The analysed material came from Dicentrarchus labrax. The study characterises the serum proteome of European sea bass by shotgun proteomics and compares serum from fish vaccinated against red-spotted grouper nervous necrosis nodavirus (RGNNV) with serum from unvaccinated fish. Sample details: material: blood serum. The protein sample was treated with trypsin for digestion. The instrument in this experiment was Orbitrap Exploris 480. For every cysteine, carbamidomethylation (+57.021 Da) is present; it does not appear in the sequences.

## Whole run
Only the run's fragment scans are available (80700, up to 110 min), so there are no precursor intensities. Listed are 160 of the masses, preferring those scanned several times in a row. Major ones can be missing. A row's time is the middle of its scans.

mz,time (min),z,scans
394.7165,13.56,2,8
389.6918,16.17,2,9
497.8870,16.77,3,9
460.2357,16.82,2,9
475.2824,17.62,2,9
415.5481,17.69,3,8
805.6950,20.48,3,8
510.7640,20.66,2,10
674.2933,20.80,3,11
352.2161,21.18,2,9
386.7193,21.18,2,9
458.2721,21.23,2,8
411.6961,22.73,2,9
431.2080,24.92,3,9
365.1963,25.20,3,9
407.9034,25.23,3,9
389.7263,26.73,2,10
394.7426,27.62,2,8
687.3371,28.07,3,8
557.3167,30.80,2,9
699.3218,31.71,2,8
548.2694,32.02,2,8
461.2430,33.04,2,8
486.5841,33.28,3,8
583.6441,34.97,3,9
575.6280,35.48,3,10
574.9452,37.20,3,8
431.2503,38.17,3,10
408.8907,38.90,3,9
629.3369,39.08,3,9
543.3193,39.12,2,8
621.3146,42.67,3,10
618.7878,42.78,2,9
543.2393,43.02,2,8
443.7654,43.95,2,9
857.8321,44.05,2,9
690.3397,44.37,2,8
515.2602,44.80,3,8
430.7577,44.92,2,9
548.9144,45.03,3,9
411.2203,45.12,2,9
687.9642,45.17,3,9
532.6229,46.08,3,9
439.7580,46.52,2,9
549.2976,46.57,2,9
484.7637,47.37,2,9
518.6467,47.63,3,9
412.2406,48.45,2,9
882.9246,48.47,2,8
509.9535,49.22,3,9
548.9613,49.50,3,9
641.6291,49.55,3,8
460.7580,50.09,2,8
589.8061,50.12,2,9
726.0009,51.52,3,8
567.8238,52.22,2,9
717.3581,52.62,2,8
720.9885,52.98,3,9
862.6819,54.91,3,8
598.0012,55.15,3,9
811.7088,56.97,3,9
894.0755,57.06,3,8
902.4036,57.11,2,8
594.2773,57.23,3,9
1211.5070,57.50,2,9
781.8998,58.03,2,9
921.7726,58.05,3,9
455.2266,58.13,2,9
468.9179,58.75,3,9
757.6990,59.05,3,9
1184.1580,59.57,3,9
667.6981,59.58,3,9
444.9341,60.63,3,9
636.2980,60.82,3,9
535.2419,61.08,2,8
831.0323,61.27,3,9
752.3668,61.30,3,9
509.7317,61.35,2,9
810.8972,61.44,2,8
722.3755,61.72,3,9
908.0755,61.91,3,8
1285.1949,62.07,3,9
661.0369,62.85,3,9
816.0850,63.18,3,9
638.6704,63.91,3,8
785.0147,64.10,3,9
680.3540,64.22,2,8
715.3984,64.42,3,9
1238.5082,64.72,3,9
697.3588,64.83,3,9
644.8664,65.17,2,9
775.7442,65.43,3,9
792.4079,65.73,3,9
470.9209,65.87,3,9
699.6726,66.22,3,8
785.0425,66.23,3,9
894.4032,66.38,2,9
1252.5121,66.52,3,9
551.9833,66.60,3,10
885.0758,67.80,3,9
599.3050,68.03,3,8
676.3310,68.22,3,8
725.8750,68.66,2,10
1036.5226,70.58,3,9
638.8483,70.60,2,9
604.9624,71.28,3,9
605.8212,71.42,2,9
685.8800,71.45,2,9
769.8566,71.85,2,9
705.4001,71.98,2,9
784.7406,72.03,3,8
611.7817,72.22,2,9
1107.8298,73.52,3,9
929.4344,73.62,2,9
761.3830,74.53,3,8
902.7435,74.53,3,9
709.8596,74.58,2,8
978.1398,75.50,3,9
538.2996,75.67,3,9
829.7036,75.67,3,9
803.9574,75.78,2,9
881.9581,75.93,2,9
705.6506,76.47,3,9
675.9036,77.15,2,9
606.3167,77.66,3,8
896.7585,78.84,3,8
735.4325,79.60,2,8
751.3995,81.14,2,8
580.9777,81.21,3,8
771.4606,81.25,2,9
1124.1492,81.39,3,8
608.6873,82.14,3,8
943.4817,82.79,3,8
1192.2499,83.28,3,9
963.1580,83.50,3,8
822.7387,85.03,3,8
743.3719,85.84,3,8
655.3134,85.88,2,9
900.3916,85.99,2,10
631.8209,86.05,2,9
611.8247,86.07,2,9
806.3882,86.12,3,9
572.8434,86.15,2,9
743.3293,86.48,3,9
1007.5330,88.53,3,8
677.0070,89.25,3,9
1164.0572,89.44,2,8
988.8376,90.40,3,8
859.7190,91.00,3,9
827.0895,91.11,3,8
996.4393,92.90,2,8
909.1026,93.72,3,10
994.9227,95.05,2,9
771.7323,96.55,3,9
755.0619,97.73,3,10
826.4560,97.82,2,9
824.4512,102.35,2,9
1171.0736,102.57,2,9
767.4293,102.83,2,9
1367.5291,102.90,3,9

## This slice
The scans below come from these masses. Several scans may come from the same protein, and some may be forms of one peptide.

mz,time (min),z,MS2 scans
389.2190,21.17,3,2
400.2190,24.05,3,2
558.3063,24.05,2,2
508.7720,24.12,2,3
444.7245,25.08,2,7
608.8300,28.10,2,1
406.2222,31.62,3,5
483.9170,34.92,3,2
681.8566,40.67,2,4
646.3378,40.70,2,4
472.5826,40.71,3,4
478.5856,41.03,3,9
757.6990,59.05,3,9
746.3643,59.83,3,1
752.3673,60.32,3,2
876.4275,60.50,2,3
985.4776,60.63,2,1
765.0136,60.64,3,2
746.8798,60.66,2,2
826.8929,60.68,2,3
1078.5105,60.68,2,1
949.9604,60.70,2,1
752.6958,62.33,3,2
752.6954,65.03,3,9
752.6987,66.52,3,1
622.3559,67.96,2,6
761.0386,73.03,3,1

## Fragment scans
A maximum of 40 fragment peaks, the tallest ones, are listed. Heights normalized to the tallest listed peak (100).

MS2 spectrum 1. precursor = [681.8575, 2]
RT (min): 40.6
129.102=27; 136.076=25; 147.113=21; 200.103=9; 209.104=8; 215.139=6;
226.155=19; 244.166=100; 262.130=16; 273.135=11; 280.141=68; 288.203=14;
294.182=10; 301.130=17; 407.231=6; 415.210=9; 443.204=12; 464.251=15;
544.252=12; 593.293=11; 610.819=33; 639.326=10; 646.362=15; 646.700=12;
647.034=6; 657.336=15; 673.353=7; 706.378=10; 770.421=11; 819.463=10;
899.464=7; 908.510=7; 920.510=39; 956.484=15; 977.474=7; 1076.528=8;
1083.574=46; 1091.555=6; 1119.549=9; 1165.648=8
What each peak is: {"y1 +K": 147.113, "y2 +P": 244.166, "y3 +Y": 407.231, "y4 +G": 464.251, "y5 +E": 593.293, "y6 +I": 706.378, "y7 +L": 819.463, "y8 +T": 920.510, "y9 +Y": 1083.574, "y10(2+) +H": 610.819, "b3 +AAH": 280.141, "b4 +Y": 443.204, "b5 +T": 544.252, "b6 +L": 657.336, "b7 +I": 770.421, "b8 +E": 899.464, "b9 +G": 956.484, "b10 +Y": 1119.549, "y1-H2O": 129.102, "y2-H2O": 226.155, "b3-H2O": 262.130, "b6-H2O": 639.326, "a4": 415.210, "a10": 1091.555, "internal AH": 209.104, "internal TL": 215.139, "internal HY-CO": 273.135, "internal HY": 301.130, "imm(Y)": 136.076}
Candidates, best first:
1) AAHYTLIEGYPK [0.99]
From: Hemopexin (hpxb, A0A8C4HWD1)

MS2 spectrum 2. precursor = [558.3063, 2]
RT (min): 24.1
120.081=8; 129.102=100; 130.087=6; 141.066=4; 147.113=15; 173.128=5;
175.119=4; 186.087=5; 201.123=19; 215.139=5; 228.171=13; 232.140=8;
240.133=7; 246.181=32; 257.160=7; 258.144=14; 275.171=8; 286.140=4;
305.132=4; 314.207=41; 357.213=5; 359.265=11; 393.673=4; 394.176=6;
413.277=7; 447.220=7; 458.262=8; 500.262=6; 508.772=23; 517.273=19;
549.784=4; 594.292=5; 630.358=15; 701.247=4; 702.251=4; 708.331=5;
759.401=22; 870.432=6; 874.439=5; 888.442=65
What each peak is: {"y1 +R": 175.119, "y2 +G": 232.140, "y5 +GVE": 517.273, "y6 +L": 630.358, "y7 +E": 759.401, "y8 +E": 888.442, "y9(2+) +K": 508.772, "b2 +VK": 228.171, "b3 +E": 357.213, "y8-H2O": 870.432, "y9-NH3(2+)": 500.262, "internal GVE": 286.140}
Candidates, best first:
1) VKEELGVEGR [0.99]
From: Hemopexin (hpxb, A0A8C4HWD1)

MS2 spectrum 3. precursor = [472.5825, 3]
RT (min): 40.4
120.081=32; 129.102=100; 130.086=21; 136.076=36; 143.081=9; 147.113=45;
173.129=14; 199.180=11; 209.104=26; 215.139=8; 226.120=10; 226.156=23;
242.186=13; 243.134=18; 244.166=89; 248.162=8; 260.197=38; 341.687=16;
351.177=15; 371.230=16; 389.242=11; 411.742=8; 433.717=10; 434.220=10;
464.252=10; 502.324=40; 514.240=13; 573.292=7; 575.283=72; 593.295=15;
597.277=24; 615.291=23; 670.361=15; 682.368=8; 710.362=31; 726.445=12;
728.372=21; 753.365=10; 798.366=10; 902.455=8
Relative to scan 1, the neutral mass is about 53.03 Da heavier. The peaks in common include that scan's y1, y2 and y4.
What each peak is: {"y1 +K": 147.113, "y2 +P": 244.166, "y4 +GY": 464.252, "y5 +E[Dehydrated]": 575.283, "b2 +AA": 143.081, "b4 +AH": 351.177, "b5 +Y": 514.240, "b6 +T": 615.291, "b7 +L": 728.372, "y1-H2O": 129.102, "y1-NH3": 130.086, "y2-H2O": 226.156, "y6-H2O": 670.361, "y10-NH3(2+)": 593.295, "b6-H2O": 597.277, "b7-H2O": 710.362, "internal AH": 209.104, "internal TL": 215.139, "imm(Y)": 136.076}
Candidates, best first:
1) AAAHYTLIE[Dehydrated]GYPK [0.75]
From: Hemopexin (hpxb, A0A8C4HWD1), if the peptide is right

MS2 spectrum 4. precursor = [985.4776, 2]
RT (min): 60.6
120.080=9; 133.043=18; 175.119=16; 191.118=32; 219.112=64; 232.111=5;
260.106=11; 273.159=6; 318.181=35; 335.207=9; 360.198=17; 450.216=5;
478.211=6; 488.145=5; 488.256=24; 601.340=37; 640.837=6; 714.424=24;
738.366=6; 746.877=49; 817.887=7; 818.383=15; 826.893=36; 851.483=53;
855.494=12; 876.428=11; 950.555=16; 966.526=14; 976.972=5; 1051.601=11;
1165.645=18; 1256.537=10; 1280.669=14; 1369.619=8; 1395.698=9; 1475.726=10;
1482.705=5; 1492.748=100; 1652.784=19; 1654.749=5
What each peak is: {"y1 +R": 175.119, "y3 +GQ": 360.198, "y4 +Q": 488.256, "y5 +I": 601.340, "y6 +I": 714.424, "y7 +H": 851.483, "y8 +V": 950.555, "y9 +T": 1051.601, "y10 +N": 1165.645, "y11 +D": 1280.669, "y11(2+)": 640.837, "y12 +D": 1395.698, "y13 +P": 1492.748, "y13(2+)": 746.877, "y14 +C": 1652.784, "y14(2+)": 826.893, "y15(2+) +V": 876.428, "b2 +AF": 219.112, "b3 +V": 318.181, "b4 +C": 478.211, "b11": 1256.537, "b12 +I": 1369.619, "b13 +I": 1482.705, "y13-NH3": 1475.726, "y13-NH3(2+)": 738.366, "y14-H2O(2+)": 817.887, "y14-NH3(2+)": 818.383, "a2": 191.118, "a4": 450.216, "precursor-NH3(2+)": 976.972, "internal VC-CO": 232.111, "internal VC": 260.106, "internal CPDD": 488.145, "imm(F)": 120.080, "imm(C(cam))": 133.043}
Candidates, best first:
1) AFVCPDDNTVHIIQGQR [0.99]
From: Hemopexin (hpxb, A0A8C4HWD1)

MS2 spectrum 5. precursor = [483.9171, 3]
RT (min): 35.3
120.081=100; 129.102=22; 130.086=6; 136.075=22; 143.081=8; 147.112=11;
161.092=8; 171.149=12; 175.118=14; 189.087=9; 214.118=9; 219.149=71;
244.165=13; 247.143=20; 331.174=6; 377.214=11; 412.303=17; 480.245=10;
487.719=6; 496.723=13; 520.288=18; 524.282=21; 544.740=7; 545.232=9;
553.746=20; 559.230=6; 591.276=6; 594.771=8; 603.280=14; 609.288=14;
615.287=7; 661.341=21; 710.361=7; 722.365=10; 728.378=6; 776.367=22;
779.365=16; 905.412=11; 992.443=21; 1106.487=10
What each peak is: -
Candidates, best first: not identified

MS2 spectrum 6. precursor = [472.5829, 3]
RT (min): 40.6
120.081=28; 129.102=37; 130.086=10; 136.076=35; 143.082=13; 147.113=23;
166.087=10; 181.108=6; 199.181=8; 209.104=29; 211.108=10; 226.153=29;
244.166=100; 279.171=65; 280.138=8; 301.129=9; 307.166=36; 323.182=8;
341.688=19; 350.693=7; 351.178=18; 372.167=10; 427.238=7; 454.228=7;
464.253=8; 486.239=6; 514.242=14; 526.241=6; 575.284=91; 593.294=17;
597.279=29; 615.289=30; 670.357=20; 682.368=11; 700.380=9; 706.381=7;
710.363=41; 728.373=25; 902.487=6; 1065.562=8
Relative to scan 1, this peptide measures about 53.03 Da heavier. Recurring here: that scan's y1, y2 and y4.
What each peak is: {"y1 +K": 147.113, "y2 +P": 244.166, "y4 +GY": 464.253, "y5 +E[Dehydrated]": 575.284, "y9": 1065.562, "b2 +AA": 143.082, "b4 +AH": 351.178, "b5 +Y": 514.242, "b6 +T": 615.289, "b7 +L": 728.373, "y1-H2O": 129.102, "y1-NH3": 130.086, "y2-H2O": 226.153, "y6-H2O": 670.357, "b6-H2O": 597.279, "b7-H2O": 710.363, "a4": 323.182, "a7": 700.380, "internal AH-CO": 181.108, "internal AH": 209.104, "internal HY": 301.129, "internal AHY": 372.167, "imm(Y)": 136.076}
Candidates, best first:
1) AAAHYTLIE[Dehydrated]GYPK [0.55]
2) AAAHYT[Dehydrated]LIEGYPK [0.20]
From: Hemopexin (hpxb, A0A8C4HWD1), if the peptide is right

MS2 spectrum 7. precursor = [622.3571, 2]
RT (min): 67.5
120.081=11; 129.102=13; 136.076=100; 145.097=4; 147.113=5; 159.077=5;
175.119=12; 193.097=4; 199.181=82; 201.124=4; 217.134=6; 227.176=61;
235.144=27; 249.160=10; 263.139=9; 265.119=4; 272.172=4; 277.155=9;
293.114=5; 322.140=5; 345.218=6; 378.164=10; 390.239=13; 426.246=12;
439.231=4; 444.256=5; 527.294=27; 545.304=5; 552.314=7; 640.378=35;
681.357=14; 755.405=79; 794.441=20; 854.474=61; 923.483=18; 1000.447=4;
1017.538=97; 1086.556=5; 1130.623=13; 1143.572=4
What each peak is: {"y1 +R": 175.119, "y2 +P": 272.172, "y4 +AT[Dehydrated]": 426.246, "y5 +T": 527.294, "y6 +L": 640.378, "y7 +D": 755.405, "y8 +V": 854.474, "y9 +Y": 1017.538, "y10 +L": 1130.623, "b2 +IL": 227.176, "b3 +Y": 390.239, "a2": 199.181, "internal YV-CO": 235.144, "internal LY-CO": 249.160, "internal YV": 263.139, "internal LY": 277.155, "internal YVD": 378.164, "imm(Y)": 136.076}
Candidates, best first:
1) ILYVDLTAT[Dehydrated]PR [0.45]
2) ILYVDLT[Dehydrated]ATPR [0.45]
From: Hemopexin (hpxb, A0A8C4HWD1)

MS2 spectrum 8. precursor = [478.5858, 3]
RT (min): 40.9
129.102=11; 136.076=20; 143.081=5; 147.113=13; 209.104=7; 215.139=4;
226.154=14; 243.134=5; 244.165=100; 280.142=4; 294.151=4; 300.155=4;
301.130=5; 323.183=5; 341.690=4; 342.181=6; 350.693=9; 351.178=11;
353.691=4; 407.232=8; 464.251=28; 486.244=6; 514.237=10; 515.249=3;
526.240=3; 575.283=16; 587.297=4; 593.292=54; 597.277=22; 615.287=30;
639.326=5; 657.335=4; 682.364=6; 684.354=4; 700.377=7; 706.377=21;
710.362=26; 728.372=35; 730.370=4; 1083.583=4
Against scan 1, the neutral mass is about 71.04 Da heavier. The peaks in common include scan 1's y1, y2, y3, y4, y5 and y6. Shifted by that mass: scan 1's b3 to 351.178 (b4 here), b4 to 514.237 (b5 here), b5 to 615.287 (b6 here), b6 to 728.372 (b7 here).
What each peak is: {"y1 +K": 147.113, "y2 +P": 244.165, "y3 +Y": 407.232, "y4 +G": 464.251, "y5 +E": 593.292, "y6 +I": 706.377, "y6(2+)": 353.691, "b2 +AA": 143.081, "b4 +AH": 351.178, "b5 +Y": 514.237, "b6 +T": 615.287, "b7 +L": 728.372, "y1-H2O": 129.102, "y2-H2O": 226.154, "y5-H2O": 575.283, "b6-H2O": 597.277, "b7-H2O": 710.362, "a4": 323.183, "a5": 486.244, "a6": 587.297, "a7": 700.377, "internal AH": 209.104, "internal TL": 215.139, "internal IE": 243.134, "internal AAH": 280.142, "internal IEG": 300.155, "internal HY": 301.130, "imm(Y)": 136.076}
Candidates, best first:
1) AAAHYTLIEGYPK [0.99]
From: Hemopexin (hpxb, A0A8C4HWD1)

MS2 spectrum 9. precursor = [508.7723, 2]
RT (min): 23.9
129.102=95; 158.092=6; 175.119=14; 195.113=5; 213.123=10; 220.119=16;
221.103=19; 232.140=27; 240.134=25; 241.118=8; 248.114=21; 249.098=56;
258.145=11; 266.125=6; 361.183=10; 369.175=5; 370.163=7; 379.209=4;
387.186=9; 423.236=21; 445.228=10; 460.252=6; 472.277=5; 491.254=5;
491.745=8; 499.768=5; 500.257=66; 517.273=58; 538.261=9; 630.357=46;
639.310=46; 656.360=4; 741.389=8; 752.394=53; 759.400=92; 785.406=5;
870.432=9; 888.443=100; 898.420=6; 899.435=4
Relative to scan 2, the neutral mass is about 99.07 Da lighter. Shared peaks include scan 2's y1, y2, y5, y6, y7 and y8. Moved by the same mass: scan 2's b3 to 258.145 (b2 here).
What each peak is: {"y1 +R": 175.119, "y2 +G": 232.140, "y3 +E": 361.183, "y4 +V": 460.252, "y5 +G": 517.273, "y6 +L": 630.357, "y7 +E": 759.400, "y8 +E": 888.443, "b2 +KE": 258.145, "b3 +E": 387.186, "b6 +LGV": 656.360, "b7 +E": 785.406, "y1-NH3": 158.092, "y7-H2O": 741.389, "y8-H2O": 870.432, "b2-H2O": 240.134, "b2-NH3": 241.118, "b3-H2O": 369.175, "b3-NH3": 370.163, "precursor-H2O(2+)": 499.768, "precursor-NH3(2+)": 500.257}
Candidates, best first:
1) KEELGVEGR [0.99]
From: Hemopexin (hpxb, A0A8C4HWD1)

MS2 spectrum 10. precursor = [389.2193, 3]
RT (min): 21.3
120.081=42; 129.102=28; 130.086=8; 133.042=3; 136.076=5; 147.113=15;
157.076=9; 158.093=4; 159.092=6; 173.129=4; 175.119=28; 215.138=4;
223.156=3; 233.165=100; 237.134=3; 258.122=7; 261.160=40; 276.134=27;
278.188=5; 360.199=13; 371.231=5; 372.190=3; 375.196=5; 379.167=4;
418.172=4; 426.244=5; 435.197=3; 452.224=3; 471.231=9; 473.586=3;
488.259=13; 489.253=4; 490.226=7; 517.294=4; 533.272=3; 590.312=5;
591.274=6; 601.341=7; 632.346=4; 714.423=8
Relative to scan 4, the neutral mass is about 804.30 Da lighter. Recurring here: scan 4's y1, y3, y4, y5 and y6. Moved by the same mass: scan 4's b11 to 452.224 (b4 here).
What each peak is: {"y1 +R": 175.119, "y3 +GQ": 360.199, "y4 +Q": 488.259, "y5 +I": 601.341, "y6 +I": 714.423, "y7(2+) +H": 426.244, "b4": 452.224, "y1-NH3": 158.093, "y4-NH3": 471.231, "y9-H2O(2+)": 517.294, "b4-NH3": 435.197}
Candidates, best first:
1) NTVHIIQGQR [0.99]
From: Hemopexin (hpxb, A0A8C4HWD1)

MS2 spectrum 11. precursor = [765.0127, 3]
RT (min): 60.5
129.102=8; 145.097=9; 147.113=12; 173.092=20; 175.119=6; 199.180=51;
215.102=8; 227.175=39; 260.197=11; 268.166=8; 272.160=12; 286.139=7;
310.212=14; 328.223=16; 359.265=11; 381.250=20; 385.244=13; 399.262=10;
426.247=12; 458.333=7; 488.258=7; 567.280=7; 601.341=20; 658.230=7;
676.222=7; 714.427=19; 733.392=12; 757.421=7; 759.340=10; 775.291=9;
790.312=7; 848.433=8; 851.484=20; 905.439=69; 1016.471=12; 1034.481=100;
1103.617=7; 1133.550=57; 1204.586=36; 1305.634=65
What each peak is: {"y1 +R": 175.119, "y4 +QGQ": 488.258, "y5 +I": 601.341, "y6 +I": 714.427, "y7 +H": 851.484, "y7(2+)": 426.247, "b2 +VD": 215.102, "b3 +A": 286.139, "b14(2+)": 790.312, "precursor-NH3(3+)": 759.340}
Candidates, best first:
1) VDAAFVCPDDNTVHIIQGQR and a calcium ion in place of two protons (+37.947 Da), position not fixed by the fragments [0.40]
From: Hemopexin (hpxb, A0A8C4HWD1), if the peptide is right

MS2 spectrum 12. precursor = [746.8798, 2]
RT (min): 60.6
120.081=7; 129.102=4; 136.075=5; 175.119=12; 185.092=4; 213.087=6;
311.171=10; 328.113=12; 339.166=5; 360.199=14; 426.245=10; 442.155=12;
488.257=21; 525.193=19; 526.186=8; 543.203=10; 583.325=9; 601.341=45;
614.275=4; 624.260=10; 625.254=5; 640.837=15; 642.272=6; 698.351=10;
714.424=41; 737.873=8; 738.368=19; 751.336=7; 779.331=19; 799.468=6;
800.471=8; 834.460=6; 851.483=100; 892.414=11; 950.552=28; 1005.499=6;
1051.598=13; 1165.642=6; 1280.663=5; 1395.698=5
Relative to scan 10, this peptide measures about 327.11 Da heavier. Shared peaks include that scan's y1, y3, y4, y5, y6 and y7(2+). Shifted by that mass: that scan's b4 to 779.331 (b7 here).
What each peak is: {"y1 +R": 175.119, "y3 +GQ": 360.199, "y4 +Q": 488.257, "y5 +I": 601.341, "y6 +I": 714.424, "y7 +H": 851.483, "y7(2+)": 426.245, "y8 +V": 950.552, "y9 +T": 1051.598, "y10 +N": 1165.642, "y10(2+)": 583.325, "y11 +D": 1280.663, "y11(2+)": 640.837, "y12 +D": 1395.698, "y12(2+)": 698.351, "b2 +PD": 213.087, "b3 +D": 328.113, "b4 +N": 442.155, "b5 +T": 543.203, "b6 +V": 642.272, "b7 +H": 779.331, "b8 +I": 892.414, "b9 +I": 1005.499, "y7-NH3": 834.460, "b5-H2O": 525.193, "b6-H2O": 624.260, "a2": 185.092, "a6": 614.275, "a7": 751.336, "precursor-H2O(2+)": 737.873, "precursor-NH3(2+)": 738.368}
Candidates, best first:
1) PDDNTVHIIQGQR [0.99]
From: Hemopexin (hpxb, A0A8C4HWD1)

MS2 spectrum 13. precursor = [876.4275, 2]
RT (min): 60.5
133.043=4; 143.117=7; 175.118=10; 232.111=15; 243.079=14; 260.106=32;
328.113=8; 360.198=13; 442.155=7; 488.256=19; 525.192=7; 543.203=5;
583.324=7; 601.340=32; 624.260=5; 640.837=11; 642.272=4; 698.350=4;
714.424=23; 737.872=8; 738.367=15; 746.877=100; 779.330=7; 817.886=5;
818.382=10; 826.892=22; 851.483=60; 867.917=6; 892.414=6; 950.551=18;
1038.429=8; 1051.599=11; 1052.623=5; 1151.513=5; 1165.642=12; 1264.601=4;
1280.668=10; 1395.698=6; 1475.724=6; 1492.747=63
Against scan 4, this peptide measures about 218.10 Da lighter. The peaks in common include scan 4's y9, y10, y11, y11(2+), y12, y13, y13(2+) and y14(2+). Moved by the same mass: scan 4's b4 to 260.106 (b2 here), b11 to 1038.429 (b9 here), b12 to 1151.513 (b10 here), b13 to 1264.601 (b11 here).
What each peak is: {"y1 +R": 175.118, "y3 +GQ": 360.198, "y4 +Q": 488.256, "y5 +I": 601.340, "y6 +I": 714.424, "y7 +H": 851.483, "y8 +V": 950.551, "y9 +T": 1051.599, "y10 +N": 1165.642, "y10(2+)": 583.324, "y11 +D": 1280.668, "y11(2+)": 640.837, "y12 +D": 1395.698, "y12(2+)": 698.350, "y13 +P": 1492.747, "y13(2+)": 746.877, "y14(2+) +C": 826.892, "b2 +VC": 260.106, "b9": 1038.429, "b10 +I": 1151.513, "b11 +I": 1264.601, "y13-NH3": 1475.724, "y13-H2O(2+)": 737.872, "y13-NH3(2+)": 738.367, "y14-H2O(2+)": 817.886, "y14-NH3(2+)": 818.382, "a2": 232.111, "precursor-NH3(2+)": 867.917, "internal PDD": 328.113, "internal PDDN": 442.155, "internal PDDNT": 543.203, "internal PDDNTV": 642.272, "imm(C(cam))": 133.043}
Candidates, best first:
1) VCPDDNTVHIIQGQR [0.99]
From: Hemopexin (hpxb, A0A8C4HWD1)

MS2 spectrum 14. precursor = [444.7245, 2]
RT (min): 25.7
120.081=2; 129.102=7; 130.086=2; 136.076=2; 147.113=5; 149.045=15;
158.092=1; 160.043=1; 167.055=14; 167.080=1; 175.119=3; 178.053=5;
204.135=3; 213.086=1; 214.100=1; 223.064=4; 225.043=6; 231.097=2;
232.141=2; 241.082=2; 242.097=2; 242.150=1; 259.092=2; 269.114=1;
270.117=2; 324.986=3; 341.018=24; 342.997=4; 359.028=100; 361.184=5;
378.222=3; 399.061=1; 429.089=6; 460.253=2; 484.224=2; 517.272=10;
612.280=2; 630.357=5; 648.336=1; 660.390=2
Relative to scan 9, this peptide measures about 128.10 Da lighter. Shared peaks include scan 9's y1, y2, y3, y4, y5 and y6. Shifted by that mass: that scan's b3 to 259.092 (b2 here).
What each peak is: {"y1 +R": 175.119, "y2 +G": 232.141, "y3 +E": 361.184, "y4 +V": 460.253, "y5 +G": 517.272, "y6 +L": 630.357, "b2 +EE": 259.092, "y1-NH3": 158.092, "b2-H2O": 241.082, "a2": 231.097}
Candidates, best first:
1) EELGVEGR [0.90]
From: Hemopexin (hpxb, A0A8C4HWD1)

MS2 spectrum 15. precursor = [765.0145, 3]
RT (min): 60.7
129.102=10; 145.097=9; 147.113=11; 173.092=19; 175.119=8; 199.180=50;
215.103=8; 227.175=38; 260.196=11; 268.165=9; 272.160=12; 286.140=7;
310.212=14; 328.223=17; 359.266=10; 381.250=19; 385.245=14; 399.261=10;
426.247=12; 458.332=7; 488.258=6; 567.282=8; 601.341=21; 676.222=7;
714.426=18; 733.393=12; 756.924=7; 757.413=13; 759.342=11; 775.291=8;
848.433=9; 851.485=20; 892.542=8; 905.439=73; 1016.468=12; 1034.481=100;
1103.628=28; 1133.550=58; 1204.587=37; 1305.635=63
What each peak is: {"y1 +R": 175.119, "y4 +QGQ": 488.258, "y5 +I": 601.341, "y6 +I": 714.426, "y7 +H": 851.485, "y7(2+)": 426.247, "b2 +VD": 215.103, "b3 +A": 286.140, "precursor-NH3(3+)": 759.342}
Candidates, best first:
1) VDAAFVCPDDNTVHIIQGQR with a calcium ion in place of two protons (+37.947 Da); the site is not settled [0.40]
From: Hemopexin (hpxb, A0A8C4HWD1), if the peptide is right

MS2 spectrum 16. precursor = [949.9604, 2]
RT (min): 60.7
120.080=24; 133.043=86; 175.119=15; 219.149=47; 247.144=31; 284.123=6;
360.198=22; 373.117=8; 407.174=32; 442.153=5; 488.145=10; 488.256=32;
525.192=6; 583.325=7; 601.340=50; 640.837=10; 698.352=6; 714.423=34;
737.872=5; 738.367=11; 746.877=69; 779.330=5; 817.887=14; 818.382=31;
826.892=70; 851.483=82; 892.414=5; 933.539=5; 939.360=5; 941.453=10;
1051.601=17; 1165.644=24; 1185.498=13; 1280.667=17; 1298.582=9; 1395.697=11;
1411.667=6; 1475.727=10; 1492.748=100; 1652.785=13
Against scan 4, the neutral mass is about 71.03 Da lighter. Shared peaks include scan 4's y10, y11, y11(2+), y12, y13, y13(2+), y14 and y14(2+). Moved by the same mass: that scan's b3 to 247.144 (b2 here), b4 to 407.174 (b3 here), b11 to 1185.498 (b10 here), b12 to 1298.582 (b11 here), b13 to 1411.667 (b12 here).
What each peak is: {"y1 +R": 175.119, "y3 +GQ": 360.198, "y4 +Q": 488.256, "y5 +I": 601.340, "y6 +I": 714.423, "y7 +H": 851.483, "y9 +TV": 1051.601, "y10 +N": 1165.644, "y10(2+)": 583.325, "y11 +D": 1280.667, "y11(2+)": 640.837, "y12 +D": 1395.697, "y12(2+)": 698.352, "y13 +P": 1492.748, "y13(2+)": 746.877, "y14 +C": 1652.785, "y14(2+)": 826.892, "b2 +FV": 247.144, "b3 +C": 407.174, "b10": 1185.498, "b11 +I": 1298.582, "b12 +I": 1411.667, "y13-NH3": 1475.727, "y13-H2O(2+)": 737.872, "y13-NH3(2+)": 738.367, "y14-H2O(2+)": 817.887, "y14-NH3(2+)": 818.382, "a2": 219.149, "precursor-NH3(2+)": 941.453, "internal CPD": 373.117, "internal PDDN": 442.153, "internal CPDD": 488.145, "imm(F)": 120.080, "imm(C(cam))": 133.043}
Candidates, best first:
1) FVCPDDNTVHIIQGQR [0.99]
From: Hemopexin (hpxb, A0A8C4HWD1)

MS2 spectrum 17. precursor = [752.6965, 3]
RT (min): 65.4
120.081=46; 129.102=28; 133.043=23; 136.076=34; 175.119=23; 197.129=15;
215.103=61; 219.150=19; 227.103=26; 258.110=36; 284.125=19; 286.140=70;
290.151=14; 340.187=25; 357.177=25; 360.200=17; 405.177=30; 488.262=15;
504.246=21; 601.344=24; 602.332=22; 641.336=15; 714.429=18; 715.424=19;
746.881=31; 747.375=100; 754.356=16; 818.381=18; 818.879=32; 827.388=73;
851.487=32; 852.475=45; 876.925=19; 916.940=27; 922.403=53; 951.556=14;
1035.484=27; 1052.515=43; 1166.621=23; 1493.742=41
Against scan 4, the neutral mass is about 286.13 Da heavier. Shared peaks include that scan's y1, y3, y4, y5, y6 and y7.
What each peak is: {"y1 +R": 175.119, "y3 +GQ": 360.200, "y4 +Q": 488.262, "y5 +I": 601.344, "y6 +I": 714.429, "y7 +H": 851.487, "y10 +N[Deamidated]TV": 1166.621, "y11(2+) +D": 641.336, "y13 +PD": 1493.742, "y13(2+)": 747.375, "y14(2+) +C": 827.388, "y15(2+) +V": 876.925, "b2 +VD": 215.103, "b3 +A": 286.140, "b4 +A": 357.177, "b5 +F": 504.246, "y14-H2O(2+)": 818.381, "y14-NH3(2+)": 818.879, "internal DAA": 258.110, "internal AAF": 290.151, "internal DAAF": 405.177, "imm(F)": 120.081, "imm(C(cam))": 133.043}
Candidates, best first:
1) VDAAFVCPDDN[Deamidated]TVHIIQGQR [0.90]
From: Hemopexin (hpxb, A0A8C4HWD1)

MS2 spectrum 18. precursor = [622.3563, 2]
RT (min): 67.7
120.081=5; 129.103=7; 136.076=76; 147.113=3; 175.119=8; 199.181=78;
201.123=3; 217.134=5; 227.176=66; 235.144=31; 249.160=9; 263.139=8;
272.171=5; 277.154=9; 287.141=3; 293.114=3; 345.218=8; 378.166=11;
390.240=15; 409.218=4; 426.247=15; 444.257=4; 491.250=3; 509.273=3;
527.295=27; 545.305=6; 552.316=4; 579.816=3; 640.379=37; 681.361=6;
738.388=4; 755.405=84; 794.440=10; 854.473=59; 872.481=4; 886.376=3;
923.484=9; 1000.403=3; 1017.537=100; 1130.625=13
What each peak is: -
Candidates, best first: no confident match

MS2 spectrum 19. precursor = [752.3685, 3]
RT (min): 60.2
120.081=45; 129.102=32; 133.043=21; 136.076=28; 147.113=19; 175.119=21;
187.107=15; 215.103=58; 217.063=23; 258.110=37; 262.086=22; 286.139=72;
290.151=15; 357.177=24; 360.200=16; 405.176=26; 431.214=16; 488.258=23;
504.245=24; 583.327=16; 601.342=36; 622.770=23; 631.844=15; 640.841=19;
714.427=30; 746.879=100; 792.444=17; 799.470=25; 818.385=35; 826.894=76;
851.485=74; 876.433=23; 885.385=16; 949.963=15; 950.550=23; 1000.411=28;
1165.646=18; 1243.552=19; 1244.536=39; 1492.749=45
Relative to scan 17, this peptide measures about 0.98 Da lighter. Shared peaks include scan 17's b4, b5, y1, y3, y4, y5, y6 and y7. Shifted by that mass, divided by the ion's charge: that scan's y10 to 1165.646, y11(2+) to 640.841, y13 to 1492.749, y13(2+) to 746.879, y14(2+) to 826.894.
What each peak is: {"y1 +R": 175.119, "y3 +GQ": 360.200, "y4 +Q": 488.258, "y5 +I": 601.342, "y6 +I": 714.427, "y7 +H": 851.485, "y8 +V": 950.550, "y10 +NT": 1165.646, "y10(2+)": 583.327, "y11(2+) +D": 640.841, "y13 +PD": 1492.749, "y13(2+)": 746.879, "y14(2+) +C": 826.894, "y15(2+) +V": 876.433, "y16(2+) +F": 949.963, "b2 +VD": 215.103, "b3 +A": 286.139, "b4 +A": 357.177, "b5 +F": 504.245, "y14-NH3(2+)": 818.385, "a2": 187.107, "internal DAA": 258.110, "internal AAF": 290.151, "internal DAAF": 405.176, "imm(F)": 120.081, "imm(C(cam))": 133.043}
Candidates, best first:
1) VDAAFVCPDDNTVHIIQGQR [0.99]
From: Hemopexin (hpxb, A0A8C4HWD1)

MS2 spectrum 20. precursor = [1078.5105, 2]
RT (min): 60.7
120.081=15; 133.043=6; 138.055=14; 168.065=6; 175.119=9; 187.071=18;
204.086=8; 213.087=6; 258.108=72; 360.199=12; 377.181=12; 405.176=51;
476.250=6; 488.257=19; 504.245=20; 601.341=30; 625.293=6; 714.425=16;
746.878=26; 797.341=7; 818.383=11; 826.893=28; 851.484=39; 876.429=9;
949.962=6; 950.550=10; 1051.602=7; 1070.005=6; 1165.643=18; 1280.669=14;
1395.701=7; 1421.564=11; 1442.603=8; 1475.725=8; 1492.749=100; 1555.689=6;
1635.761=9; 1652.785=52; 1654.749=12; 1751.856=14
Compared with scan 19, the neutral mass is about 99.08 Da lighter. Recurring here: scan 19's y7, y8, y10, y13, y13(2+), y14(2+), y15(2+) and y16(2+). Shifted by that mass: that scan's b5 to 405.176 (b4 here).
What each peak is: {"y1 +R": 175.119, "y3 +GQ": 360.199, "y4 +Q": 488.257, "y5 +I": 601.341, "y6 +I": 714.425, "y7 +H": 851.484, "y8 +V": 950.550, "y9 +T": 1051.602, "y10 +N": 1165.643, "y11 +D": 1280.669, "y12 +D": 1395.701, "y13 +P": 1492.749, "y13(2+)": 746.878, "y14 +C": 1652.785, "y14(2+)": 826.893, "y15 +V": 1751.856, "y15(2+)": 876.429, "y16(2+) +F": 949.962, "b2 +DA": 187.071, "b3 +A": 258.108, "b4 +F": 405.176, "b5 +V": 504.245, "b13": 1442.603, "b14 +I": 1555.689, "y13-NH3": 1475.725, "y14-NH3": 1635.761, "y14-NH3(2+)": 818.383, "a4": 377.181, "a5": 476.250, "precursor-NH3(2+)": 1070.005, "internal PD": 213.087, "imm(F)": 120.081, "imm(C(cam))": 133.043}
Candidates, best first:
1) DAAFVCPDDNTVHIIQGQR [0.99]
From: Hemopexin (hpxb, A0A8C4HWD1)

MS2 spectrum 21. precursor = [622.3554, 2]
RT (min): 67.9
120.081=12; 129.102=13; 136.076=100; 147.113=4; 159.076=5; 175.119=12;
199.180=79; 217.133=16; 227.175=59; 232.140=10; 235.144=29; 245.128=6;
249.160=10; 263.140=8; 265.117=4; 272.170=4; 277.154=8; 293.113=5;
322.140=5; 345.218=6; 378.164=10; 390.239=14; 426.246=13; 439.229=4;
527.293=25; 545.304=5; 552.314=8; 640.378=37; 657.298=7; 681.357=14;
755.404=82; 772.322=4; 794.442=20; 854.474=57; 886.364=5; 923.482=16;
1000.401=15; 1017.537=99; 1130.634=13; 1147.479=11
What each peak is: {"y1 +R": 175.119, "y2 +P": 272.170, "y4 +AT[Dehydrated]": 426.246, "y5 +T": 527.293, "y6 +L": 640.378, "y7 +D": 755.404, "y8 +V": 854.474, "y9 +Y": 1017.537, "b2 +IL": 227.175, "b3 +Y": 390.239, "a2": 199.180, "internal YV-CO": 235.144, "internal LY-CO": 249.160, "internal YV": 263.140, "internal LY": 277.154, "internal YVD": 378.164, "imm(Y)": 136.076}
Candidates, best first:
1) ILYVDLTAT[Dehydrated]PR [0.85]
From: Hemopexin (hpxb, A0A8C4HWD1)

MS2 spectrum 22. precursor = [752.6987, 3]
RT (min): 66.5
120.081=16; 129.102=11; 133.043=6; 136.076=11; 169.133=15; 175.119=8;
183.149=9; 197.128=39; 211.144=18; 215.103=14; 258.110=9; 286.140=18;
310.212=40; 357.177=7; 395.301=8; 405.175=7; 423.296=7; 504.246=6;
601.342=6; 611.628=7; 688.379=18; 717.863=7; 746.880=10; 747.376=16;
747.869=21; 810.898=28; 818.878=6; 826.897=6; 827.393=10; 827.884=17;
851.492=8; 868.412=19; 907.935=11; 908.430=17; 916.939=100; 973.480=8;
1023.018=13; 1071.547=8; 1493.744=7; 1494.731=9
What each peak is: {"y1 +R": 175.119, "y5": 601.342, "y7 +HI": 851.492, "y13(2+)": 746.880, "y14(2+) +C": 826.897, "b2 +VD": 215.103, "b3 +A": 286.140, "b4 +A": 357.177, "b5 +F": 504.246, "b15(2+)": 827.884, "b15-H2O(2+)": 818.878, "internal DAA": 258.110, "internal DAAF": 405.175, "imm(F)": 120.081, "imm(C(cam))": 133.043, "y13(2+) 13C": 747.376, "y14(2+) 13C": 827.393}
Candidates, best first:
1) VDAAFVCPDDNTVHIIQGQR selected as M+1 [0.65]
2) VDAAFVCPDDN[Deamidated]TVHIIQGQR [0.15]
From: Hemopexin (hpxb, A0A8C4HWD1), if the peptide is right

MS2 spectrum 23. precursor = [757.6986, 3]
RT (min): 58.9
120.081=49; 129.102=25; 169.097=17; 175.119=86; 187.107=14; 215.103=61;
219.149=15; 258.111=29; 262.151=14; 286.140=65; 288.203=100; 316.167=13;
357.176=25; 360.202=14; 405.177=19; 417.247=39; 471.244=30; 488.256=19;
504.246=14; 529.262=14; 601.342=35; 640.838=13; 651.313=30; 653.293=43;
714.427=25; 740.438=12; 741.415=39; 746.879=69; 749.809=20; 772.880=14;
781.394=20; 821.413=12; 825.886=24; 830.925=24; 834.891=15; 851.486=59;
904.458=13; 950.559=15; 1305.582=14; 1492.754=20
What each peak is: {"y1 +R": 175.119, "y3 +GQ": 360.202, "y4 +Q": 488.256, "y5 +I": 601.342, "y6 +I": 714.427, "y7 +H": 851.486, "y8 +V": 950.559, "y11(2+) +DNT": 640.838, "y14(2+) +CP[Oxidation]D": 834.891, "b2 +VD": 215.103, "b3 +A": 286.140, "b4 +A": 357.176, "b5 +F": 504.246, "y14-H2O(2+)": 825.886, "a2": 187.107, "internal DAA": 258.111, "internal DAAF": 405.177, "imm(F)": 120.081}
Candidates, best first:
1) VDAAFVCP[Oxidation]DDNTVHIIQGQR [0.30]
From: Hemopexin (hpxb, A0A8C4HWD1), if the peptide is right

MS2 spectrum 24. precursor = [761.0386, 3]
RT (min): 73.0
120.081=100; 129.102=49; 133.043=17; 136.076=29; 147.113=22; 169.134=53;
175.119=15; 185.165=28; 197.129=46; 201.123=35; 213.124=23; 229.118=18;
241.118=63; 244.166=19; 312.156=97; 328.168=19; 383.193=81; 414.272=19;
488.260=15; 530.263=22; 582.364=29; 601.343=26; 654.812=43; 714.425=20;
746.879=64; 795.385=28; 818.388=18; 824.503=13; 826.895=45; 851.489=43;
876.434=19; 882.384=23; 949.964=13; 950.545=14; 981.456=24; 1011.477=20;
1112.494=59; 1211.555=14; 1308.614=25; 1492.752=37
Compared with scan 19, this peptide measures about 26.01 Da heavier. Shared peaks include that scan's y5, y6, y7, y13, y13(2+), y14(2+), y15(2+) and y16(2+). Moved by the same mass: that scan's b2 to 241.118, b3 to 312.156, b4 to 383.193, b5 to 530.263.
What each peak is: {"y1 +R": 175.119, "y4 +QGQ": 488.260, "y5 +I": 601.343, "y6 +I": 714.425, "y7 +H": 851.489, "y13": 1492.752, "y13(2+)": 746.879, "y14(2+) +C": 826.895, "y15(2+) +V": 876.434, "y16(2+) +F": 949.964, "b2 +[Delta:H(2)C(2)]-VD": 241.118, "b3 +A": 312.156, "b4 +A": 383.193, "b5 +F": 530.263, "y14-NH3(2+)": 818.388, "b18-NH3(2+)": 981.456, "a2": 213.124, "internal TV": 201.123, "imm(F)": 120.081, "imm(C(cam))": 133.043}
Candidates, best first:
1) [Delta:H(2)C(2)]-VDAAFVCPDDNTVHIIQGQR [0.90]
From: Hemopexin (hpxb, A0A8C4HWD1)

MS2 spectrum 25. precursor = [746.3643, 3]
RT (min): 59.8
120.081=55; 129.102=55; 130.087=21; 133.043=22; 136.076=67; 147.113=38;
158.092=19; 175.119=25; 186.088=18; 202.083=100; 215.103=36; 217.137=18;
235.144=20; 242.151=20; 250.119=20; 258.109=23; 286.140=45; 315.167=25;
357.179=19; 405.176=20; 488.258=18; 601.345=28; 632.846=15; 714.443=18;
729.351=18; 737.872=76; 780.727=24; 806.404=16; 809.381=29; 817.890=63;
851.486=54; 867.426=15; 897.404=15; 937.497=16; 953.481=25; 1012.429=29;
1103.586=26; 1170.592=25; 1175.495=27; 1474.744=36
What each peak is: {"y1 +R": 175.119, "y4 +QGQ": 488.258, "y5 +I": 601.345, "y7 +HI": 851.486, "y13": 1474.744, "y13(2+)": 737.872, "y14(2+) +C": 817.890, "y15(2+) +V": 867.426, "b2 +VD": 215.103, "b3 +A": 286.140, "b4 +A": 357.179, "y1-NH3": 158.092, "y14-NH3(2+)": 809.381, "internal QG": 186.088, "internal IQ": 242.151, "internal DAA": 258.109, "internal DAAF": 405.176, "imm(F)": 120.081, "imm(C(cam))": 133.043}
Candidates, best first:
1) VDAAFVCPDDNT[Dehydrated]VHIIQGQR [0.40]
2) VDAAFVCPD[Dehydrated]DNTVHIIQGQR [0.25]
3) VDAAFVCPDD[Dehydrated]NTVHIIQGQR [0.25]
From: Hemopexin (hpxb, A0A8C4HWD1)

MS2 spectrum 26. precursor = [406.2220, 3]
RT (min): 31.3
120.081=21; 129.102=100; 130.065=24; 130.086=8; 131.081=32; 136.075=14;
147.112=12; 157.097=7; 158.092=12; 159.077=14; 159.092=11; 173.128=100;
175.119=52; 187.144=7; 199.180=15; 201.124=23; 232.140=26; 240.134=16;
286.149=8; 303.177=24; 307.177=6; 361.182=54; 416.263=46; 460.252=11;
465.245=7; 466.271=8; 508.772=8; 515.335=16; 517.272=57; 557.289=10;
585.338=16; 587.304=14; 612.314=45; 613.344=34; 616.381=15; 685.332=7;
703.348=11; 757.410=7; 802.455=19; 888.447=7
Against scan 2, this peptide measures about 101.05 Da heavier. Shared peaks include scan 2's y1, y2, y5, y8 and y9(2+).
What each peak is: {"y1 +R": 175.119, "y2 +G": 232.140, "y3 +E": 361.182, "y4 +V": 460.252, "y5 +G": 517.272, "y8 +EEL": 888.447, "y9(2+) +K": 508.772, "b2 +TV": 201.124, "b5 +KEE": 587.304, "b7 +LG": 757.410, "y1-NH3": 158.092, "a2": 173.128, "internal GV-CO": 129.102, "internal GV": 157.097}
Candidates, best first:
1) TVKEELGVEGR [0.99]
From: Hemopexin (hpxb, A0A8C4HWD1)

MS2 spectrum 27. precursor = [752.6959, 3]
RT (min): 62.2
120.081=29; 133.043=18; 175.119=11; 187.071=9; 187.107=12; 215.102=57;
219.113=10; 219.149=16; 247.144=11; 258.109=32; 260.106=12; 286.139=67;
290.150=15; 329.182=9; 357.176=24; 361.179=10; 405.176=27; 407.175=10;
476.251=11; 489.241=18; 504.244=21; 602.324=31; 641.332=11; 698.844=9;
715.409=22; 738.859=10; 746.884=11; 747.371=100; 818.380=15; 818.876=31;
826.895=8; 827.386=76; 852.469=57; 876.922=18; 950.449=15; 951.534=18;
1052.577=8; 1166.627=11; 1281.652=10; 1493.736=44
The same precursor as scan 17, but 3 min earlier. A modification may sit on another residue here, which would move the fragments between the two sites. Recurring here: scan 17's b5, y1, y10, y11(2+), y13, y13(2+), y14(2+) and y15(2+).
What each peak is: {"y1 +R": 175.119, "y3 +GQ[Deamidated]": 361.179, "y4 +Q": 489.241, "y5 +I": 602.324, "y6 +I": 715.409, "y7 +H": 852.469, "y8 +V": 951.534, "y9 +T": 1052.577, "y10 +N": 1166.627, "y11 +D": 1281.652, "y11(2+)": 641.332, "y12(2+) +D": 698.844, "y13 +P": 1493.736, "y13(2+)": 747.371, "y14(2+) +C": 827.386, "y15(2+) +V": 876.922, "y16(2+) +F": 950.449, "b2 +VD": 215.102, "b3 +A": 286.139, "b4 +A": 357.176, "b5 +F": 504.244, "y13-NH3(2+)": 738.859, "y14-H2O(2+)": 818.380, "b15-H2O(2+)": 818.876, "a2": 187.107, "a4": 329.182, "a5": 476.251, "internal DA": 187.071, "internal AF": 219.113, "internal FV-CO": 219.149, "internal FV": 247.144, "internal DAA": 258.109, "internal VC": 260.106, "internal AAF": 290.150, "internal DAAF": 405.176, "internal FVC": 407.175, "imm(F)": 120.081, "imm(C(cam))": 133.043}
Candidates, best first:
1) VDAAFVCPDDNTVHIIQGQ[Deamidated]R [0.90]
2) VDAAFVCPDDNTVHIIQ[Deamidated]GQR [0.10]
From: Hemopexin (hpxb, A0A8C4HWD1)

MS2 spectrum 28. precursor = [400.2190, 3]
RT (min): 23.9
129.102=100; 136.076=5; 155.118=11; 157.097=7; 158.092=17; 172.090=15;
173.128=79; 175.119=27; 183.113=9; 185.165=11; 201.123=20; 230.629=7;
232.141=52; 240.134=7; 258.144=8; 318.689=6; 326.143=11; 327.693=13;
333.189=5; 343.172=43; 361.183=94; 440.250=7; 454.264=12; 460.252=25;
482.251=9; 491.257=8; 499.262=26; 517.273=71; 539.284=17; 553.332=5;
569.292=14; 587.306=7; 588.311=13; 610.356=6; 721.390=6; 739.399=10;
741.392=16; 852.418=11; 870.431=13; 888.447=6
Relative to scan 26, this peptide measures about 18.01 Da lighter. Recurring here: scan 26's b2, y1, y2, y3, y4 and y5. Shifted by that mass: that scan's b5 to 569.292, b7 to 739.399, y8 to 870.431.
What each peak is: {"y1 +R": 175.119, "y2 +G": 232.141, "y3 +E": 361.183, "y4 +V": 460.252, "y4(2+)": 230.629, "y5 +G": 517.273, "y7 +E[Dehydrated]L": 741.392, "y8 +E": 870.431, "b2 +TV": 201.123, "b5 +KEE[Dehydrated]": 569.292, "b7 +LG": 739.399, "y1-NH3": 158.092, "y3-H2O": 343.172, "y3-H2O(2+)": 172.090, "y5-H2O": 499.262, "y8-H2O": 852.418, "y9-NH3(2+)": 491.257, "b2-H2O": 183.113, "b4-H2O": 440.250, "b7-H2O": 721.390, "a2": 173.128, "internal GV-CO": 129.102, "internal GV": 157.097, "internal KE-H2O": 240.134, "internal KE": 258.144}
Candidates, best first:
1) TVKEE[Dehydrated]LGVEGR [0.60]
2) TVKE[Dehydrated]ELGVEGR [0.15]
3) T[Dehydrated]VKEELGVEGR [0.05]
From: Hemopexin (hpxb, A0A8C4HWD1), if the peptide is right

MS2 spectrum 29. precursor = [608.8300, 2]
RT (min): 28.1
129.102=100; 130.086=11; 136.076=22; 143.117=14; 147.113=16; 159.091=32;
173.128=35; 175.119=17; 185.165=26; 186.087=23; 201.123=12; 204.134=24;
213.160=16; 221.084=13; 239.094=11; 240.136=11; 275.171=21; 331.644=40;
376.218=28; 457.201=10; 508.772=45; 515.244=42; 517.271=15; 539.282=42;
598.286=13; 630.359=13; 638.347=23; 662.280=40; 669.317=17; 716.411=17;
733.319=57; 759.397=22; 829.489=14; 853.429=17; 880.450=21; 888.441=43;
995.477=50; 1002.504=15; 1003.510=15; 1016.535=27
The same neutral mass as scan 26, at another charge, but 3 min earlier. Shared peaks include that scan's b2, y1, y5, y8 and y9(2+).
What each peak is: {"y1 +R": 175.119, "y5": 517.271, "y6 +L": 630.359, "y7 +E": 759.397, "y8 +E": 888.441, "y9 +K": 1016.535, "y9(2+)": 508.772, "b2 +TV": 201.123, "a2": 173.128}
Candidates, best first:
1) TVKEELGVEGR [0.99]
From: Hemopexin (hpxb, A0A8C4HWD1)
Apparently also in the isolation window: KEADAM[Oxidation]AVDGGQVYTAGK, 3+, precursor 609.62. Ions: y1 147.113, y2 204.134, y3 275.171, y4 376.218, b5 515.244, y5 539.282, y6 638.347, b6 662.280, b7 733.319, y9 880.450, y10 995.477

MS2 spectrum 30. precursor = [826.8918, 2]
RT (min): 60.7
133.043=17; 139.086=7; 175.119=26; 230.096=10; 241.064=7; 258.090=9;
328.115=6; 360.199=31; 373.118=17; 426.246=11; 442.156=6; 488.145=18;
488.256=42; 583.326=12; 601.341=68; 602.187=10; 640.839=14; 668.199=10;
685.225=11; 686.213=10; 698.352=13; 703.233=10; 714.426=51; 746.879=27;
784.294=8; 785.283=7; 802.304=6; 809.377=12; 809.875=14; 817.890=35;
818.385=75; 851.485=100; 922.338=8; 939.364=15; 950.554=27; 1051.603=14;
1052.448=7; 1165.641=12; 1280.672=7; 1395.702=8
Relative to scan 13, this peptide measures about 99.07 Da lighter. Recurring here: that scan's y9, y10, y10(2+), y11, y11(2+), y12, y12(2+) and y13(2+). Shifted by that mass: that scan's b9 to 939.364 (b8 here), b10 to 1052.448 (b9 here).
What each peak is: {"y1 +R": 175.119, "y3 +GQ": 360.199, "y4 +Q": 488.256, "y5 +I": 601.341, "y6 +I": 714.426, "y7 +H": 851.485, "y7(2+)": 426.246, "y8 +V": 950.554, "y9 +T": 1051.603, "y10 +N": 1165.641, "y10(2+)": 583.326, "y11 +D": 1280.672, "y11(2+)": 640.839, "y12 +D": 1395.702, "y12(2+)": 698.352, "y13(2+) +P": 746.879, "b2 +CP": 258.090, "b3 +D": 373.118, "b4 +D": 488.145, "b5 +N": 602.187, "b6 +T": 703.233, "b7 +V": 802.304, "b8 +H": 939.364, "b9 +I": 1052.448, "b6-H2O": 685.225, "b6-NH3": 686.213, "b7-H2O": 784.294, "b7-NH3": 785.283, "b8-NH3": 922.338, "a1": 133.043, "a2": 230.096, "precursor-H2O(2+)": 817.890, "precursor-NH3(2+)": 818.385, "internal PDD": 328.115, "internal PDDN": 442.156}
Candidates, best first:
1) CPDDNTVHIIQGQR [0.99]
From: Hemopexin (hpxb, A0A8C4HWD1)

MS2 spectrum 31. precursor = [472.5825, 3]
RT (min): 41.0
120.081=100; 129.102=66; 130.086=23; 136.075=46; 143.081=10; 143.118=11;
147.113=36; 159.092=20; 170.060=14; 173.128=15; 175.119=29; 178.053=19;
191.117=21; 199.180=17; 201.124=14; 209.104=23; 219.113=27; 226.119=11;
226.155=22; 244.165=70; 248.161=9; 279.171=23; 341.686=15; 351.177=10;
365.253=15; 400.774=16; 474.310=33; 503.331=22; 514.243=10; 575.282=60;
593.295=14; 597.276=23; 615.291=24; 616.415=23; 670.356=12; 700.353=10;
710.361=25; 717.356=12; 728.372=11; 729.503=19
What each peak is: -
Candidates, best first: no reliable match

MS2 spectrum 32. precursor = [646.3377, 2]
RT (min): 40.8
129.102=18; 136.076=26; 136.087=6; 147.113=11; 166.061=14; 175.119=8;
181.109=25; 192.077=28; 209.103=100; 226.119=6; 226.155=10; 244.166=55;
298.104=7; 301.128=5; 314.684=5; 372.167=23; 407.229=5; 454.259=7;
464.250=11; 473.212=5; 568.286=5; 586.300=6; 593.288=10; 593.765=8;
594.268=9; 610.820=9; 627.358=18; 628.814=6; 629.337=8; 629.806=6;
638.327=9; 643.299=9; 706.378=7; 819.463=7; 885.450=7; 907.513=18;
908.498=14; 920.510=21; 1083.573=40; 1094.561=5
Compared with scan 1, this peptide measures about 71.04 Da lighter. Shared peaks include that scan's y3, y4, y5, y6, y7, y8, y9 and y10(2+). Shifted by that mass: scan 1's b3 to 209.103 (b2 here), b4 to 372.167 (b3 here), b5 to 473.212 (b4 here), b6 to 586.300 (b5 here), b9 to 885.450 (b8 here).
What each peak is: {"y1 +K": 147.113, "y2 +P": 244.166, "y3 +Y": 407.229, "y4 +G": 464.250, "y5 +E": 593.288, "y6 +I": 706.378, "y7 +L": 819.463, "y8 +T": 920.510, "y9 +Y": 1083.573, "y10(2+) +H": 610.820, "b2 +AH": 209.103, "b3 +Y": 372.167, "b4 +T": 473.212, "b5 +L": 586.300, "b8 +IEG": 885.450, "y1-H2O": 129.102, "y2-H2O": 226.155, "b5-H2O": 568.286, "a2": 181.109, "internal HY": 301.128, "imm(Y)": 136.076}
Candidates, best first:
1) AHYTLIEGYPK [0.99]
From: Hemopexin (hpxb, A0A8C4HWD1)

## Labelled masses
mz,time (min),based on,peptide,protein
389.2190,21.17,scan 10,NTVHIIQGQR,hpxb
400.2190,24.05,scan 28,TVKEE[Dehydrated]LGVEGR (uncertain),"hpxb, if the peptide is right"
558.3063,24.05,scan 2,VKEELGVEGR,hpxb
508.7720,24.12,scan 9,KEELGVEGR,hpxb
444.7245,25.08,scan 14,EELGVEGR,hpxb
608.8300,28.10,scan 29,TVKEELGVEGR,hpxb
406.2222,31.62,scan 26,TVKEELGVEGR,hpxb
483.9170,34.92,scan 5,unknown,-
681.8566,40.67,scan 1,AAHYTLIEGYPK,hpxb
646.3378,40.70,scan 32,AHYTLIEGYPK,hpxb
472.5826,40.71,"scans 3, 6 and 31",AAAHYTLIE[Dehydrated]GYPK (uncertain),"hpxb, if the peptide is right"
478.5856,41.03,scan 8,AAAHYTLIEGYPK,hpxb
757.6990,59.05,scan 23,VDAAFVCP[Oxidation]DDNTVHIIQGQR (only a guess),"hpxb, if the peptide is right"
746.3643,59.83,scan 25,VDAAFVCPDDNT[Dehydrated]VHIIQGQR (site uncertain),hpxb
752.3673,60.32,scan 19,VDAAFVCPDDNTVHIIQGQR,hpxb
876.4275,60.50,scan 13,VCPDDNTVHIIQGQR,hpxb
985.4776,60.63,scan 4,AFVCPDDNTVHIIQGQR,hpxb
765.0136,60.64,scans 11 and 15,VDAAFVCPDDNTVHIIQGQR with a calcium ion in place of two protons (+37.947 Da); the site is not settled (only a guess),"hpxb, if the peptide is right"
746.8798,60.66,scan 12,PDDNTVHIIQGQR,hpxb
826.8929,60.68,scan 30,CPDDNTVHIIQGQR,hpxb
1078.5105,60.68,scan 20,DAAFVCPDDNTVHIIQGQR,hpxb
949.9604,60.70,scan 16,FVCPDDNTVHIIQGQR,hpxb
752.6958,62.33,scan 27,VDAAFVCPDDNTVHIIQGQ[Deamidated]R (site uncertain),hpxb
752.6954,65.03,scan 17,VDAAFVCPDDN[Deamidated]TVHIIQGQR,hpxb
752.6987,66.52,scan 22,VDAAFVCPDDNTVHIIQGQR selected as M+1 (uncertain),"hpxb, if the peptide is right"
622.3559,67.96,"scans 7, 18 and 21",ILYVDLTAT[Dehydrated]PR,hpxb
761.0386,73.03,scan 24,[Delta:H(2)C(2)]-VDAAFVCPDDNTVHIIQGQR,hpxb

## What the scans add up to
- Scans 1, 2, 4, 7, 8, 9, 10, 12, 13, 14, 16, 17, 19, 20, 21, 24, 25, 26, 27, 29, 30 and 32: 16 peptides of Hemopexin (hpxb, A0A8C4HWD1). These scans cover residues 334-388 of its 449 residues. Scans 3, 6, 11, 15, 22, 23 and 28 may belong here too.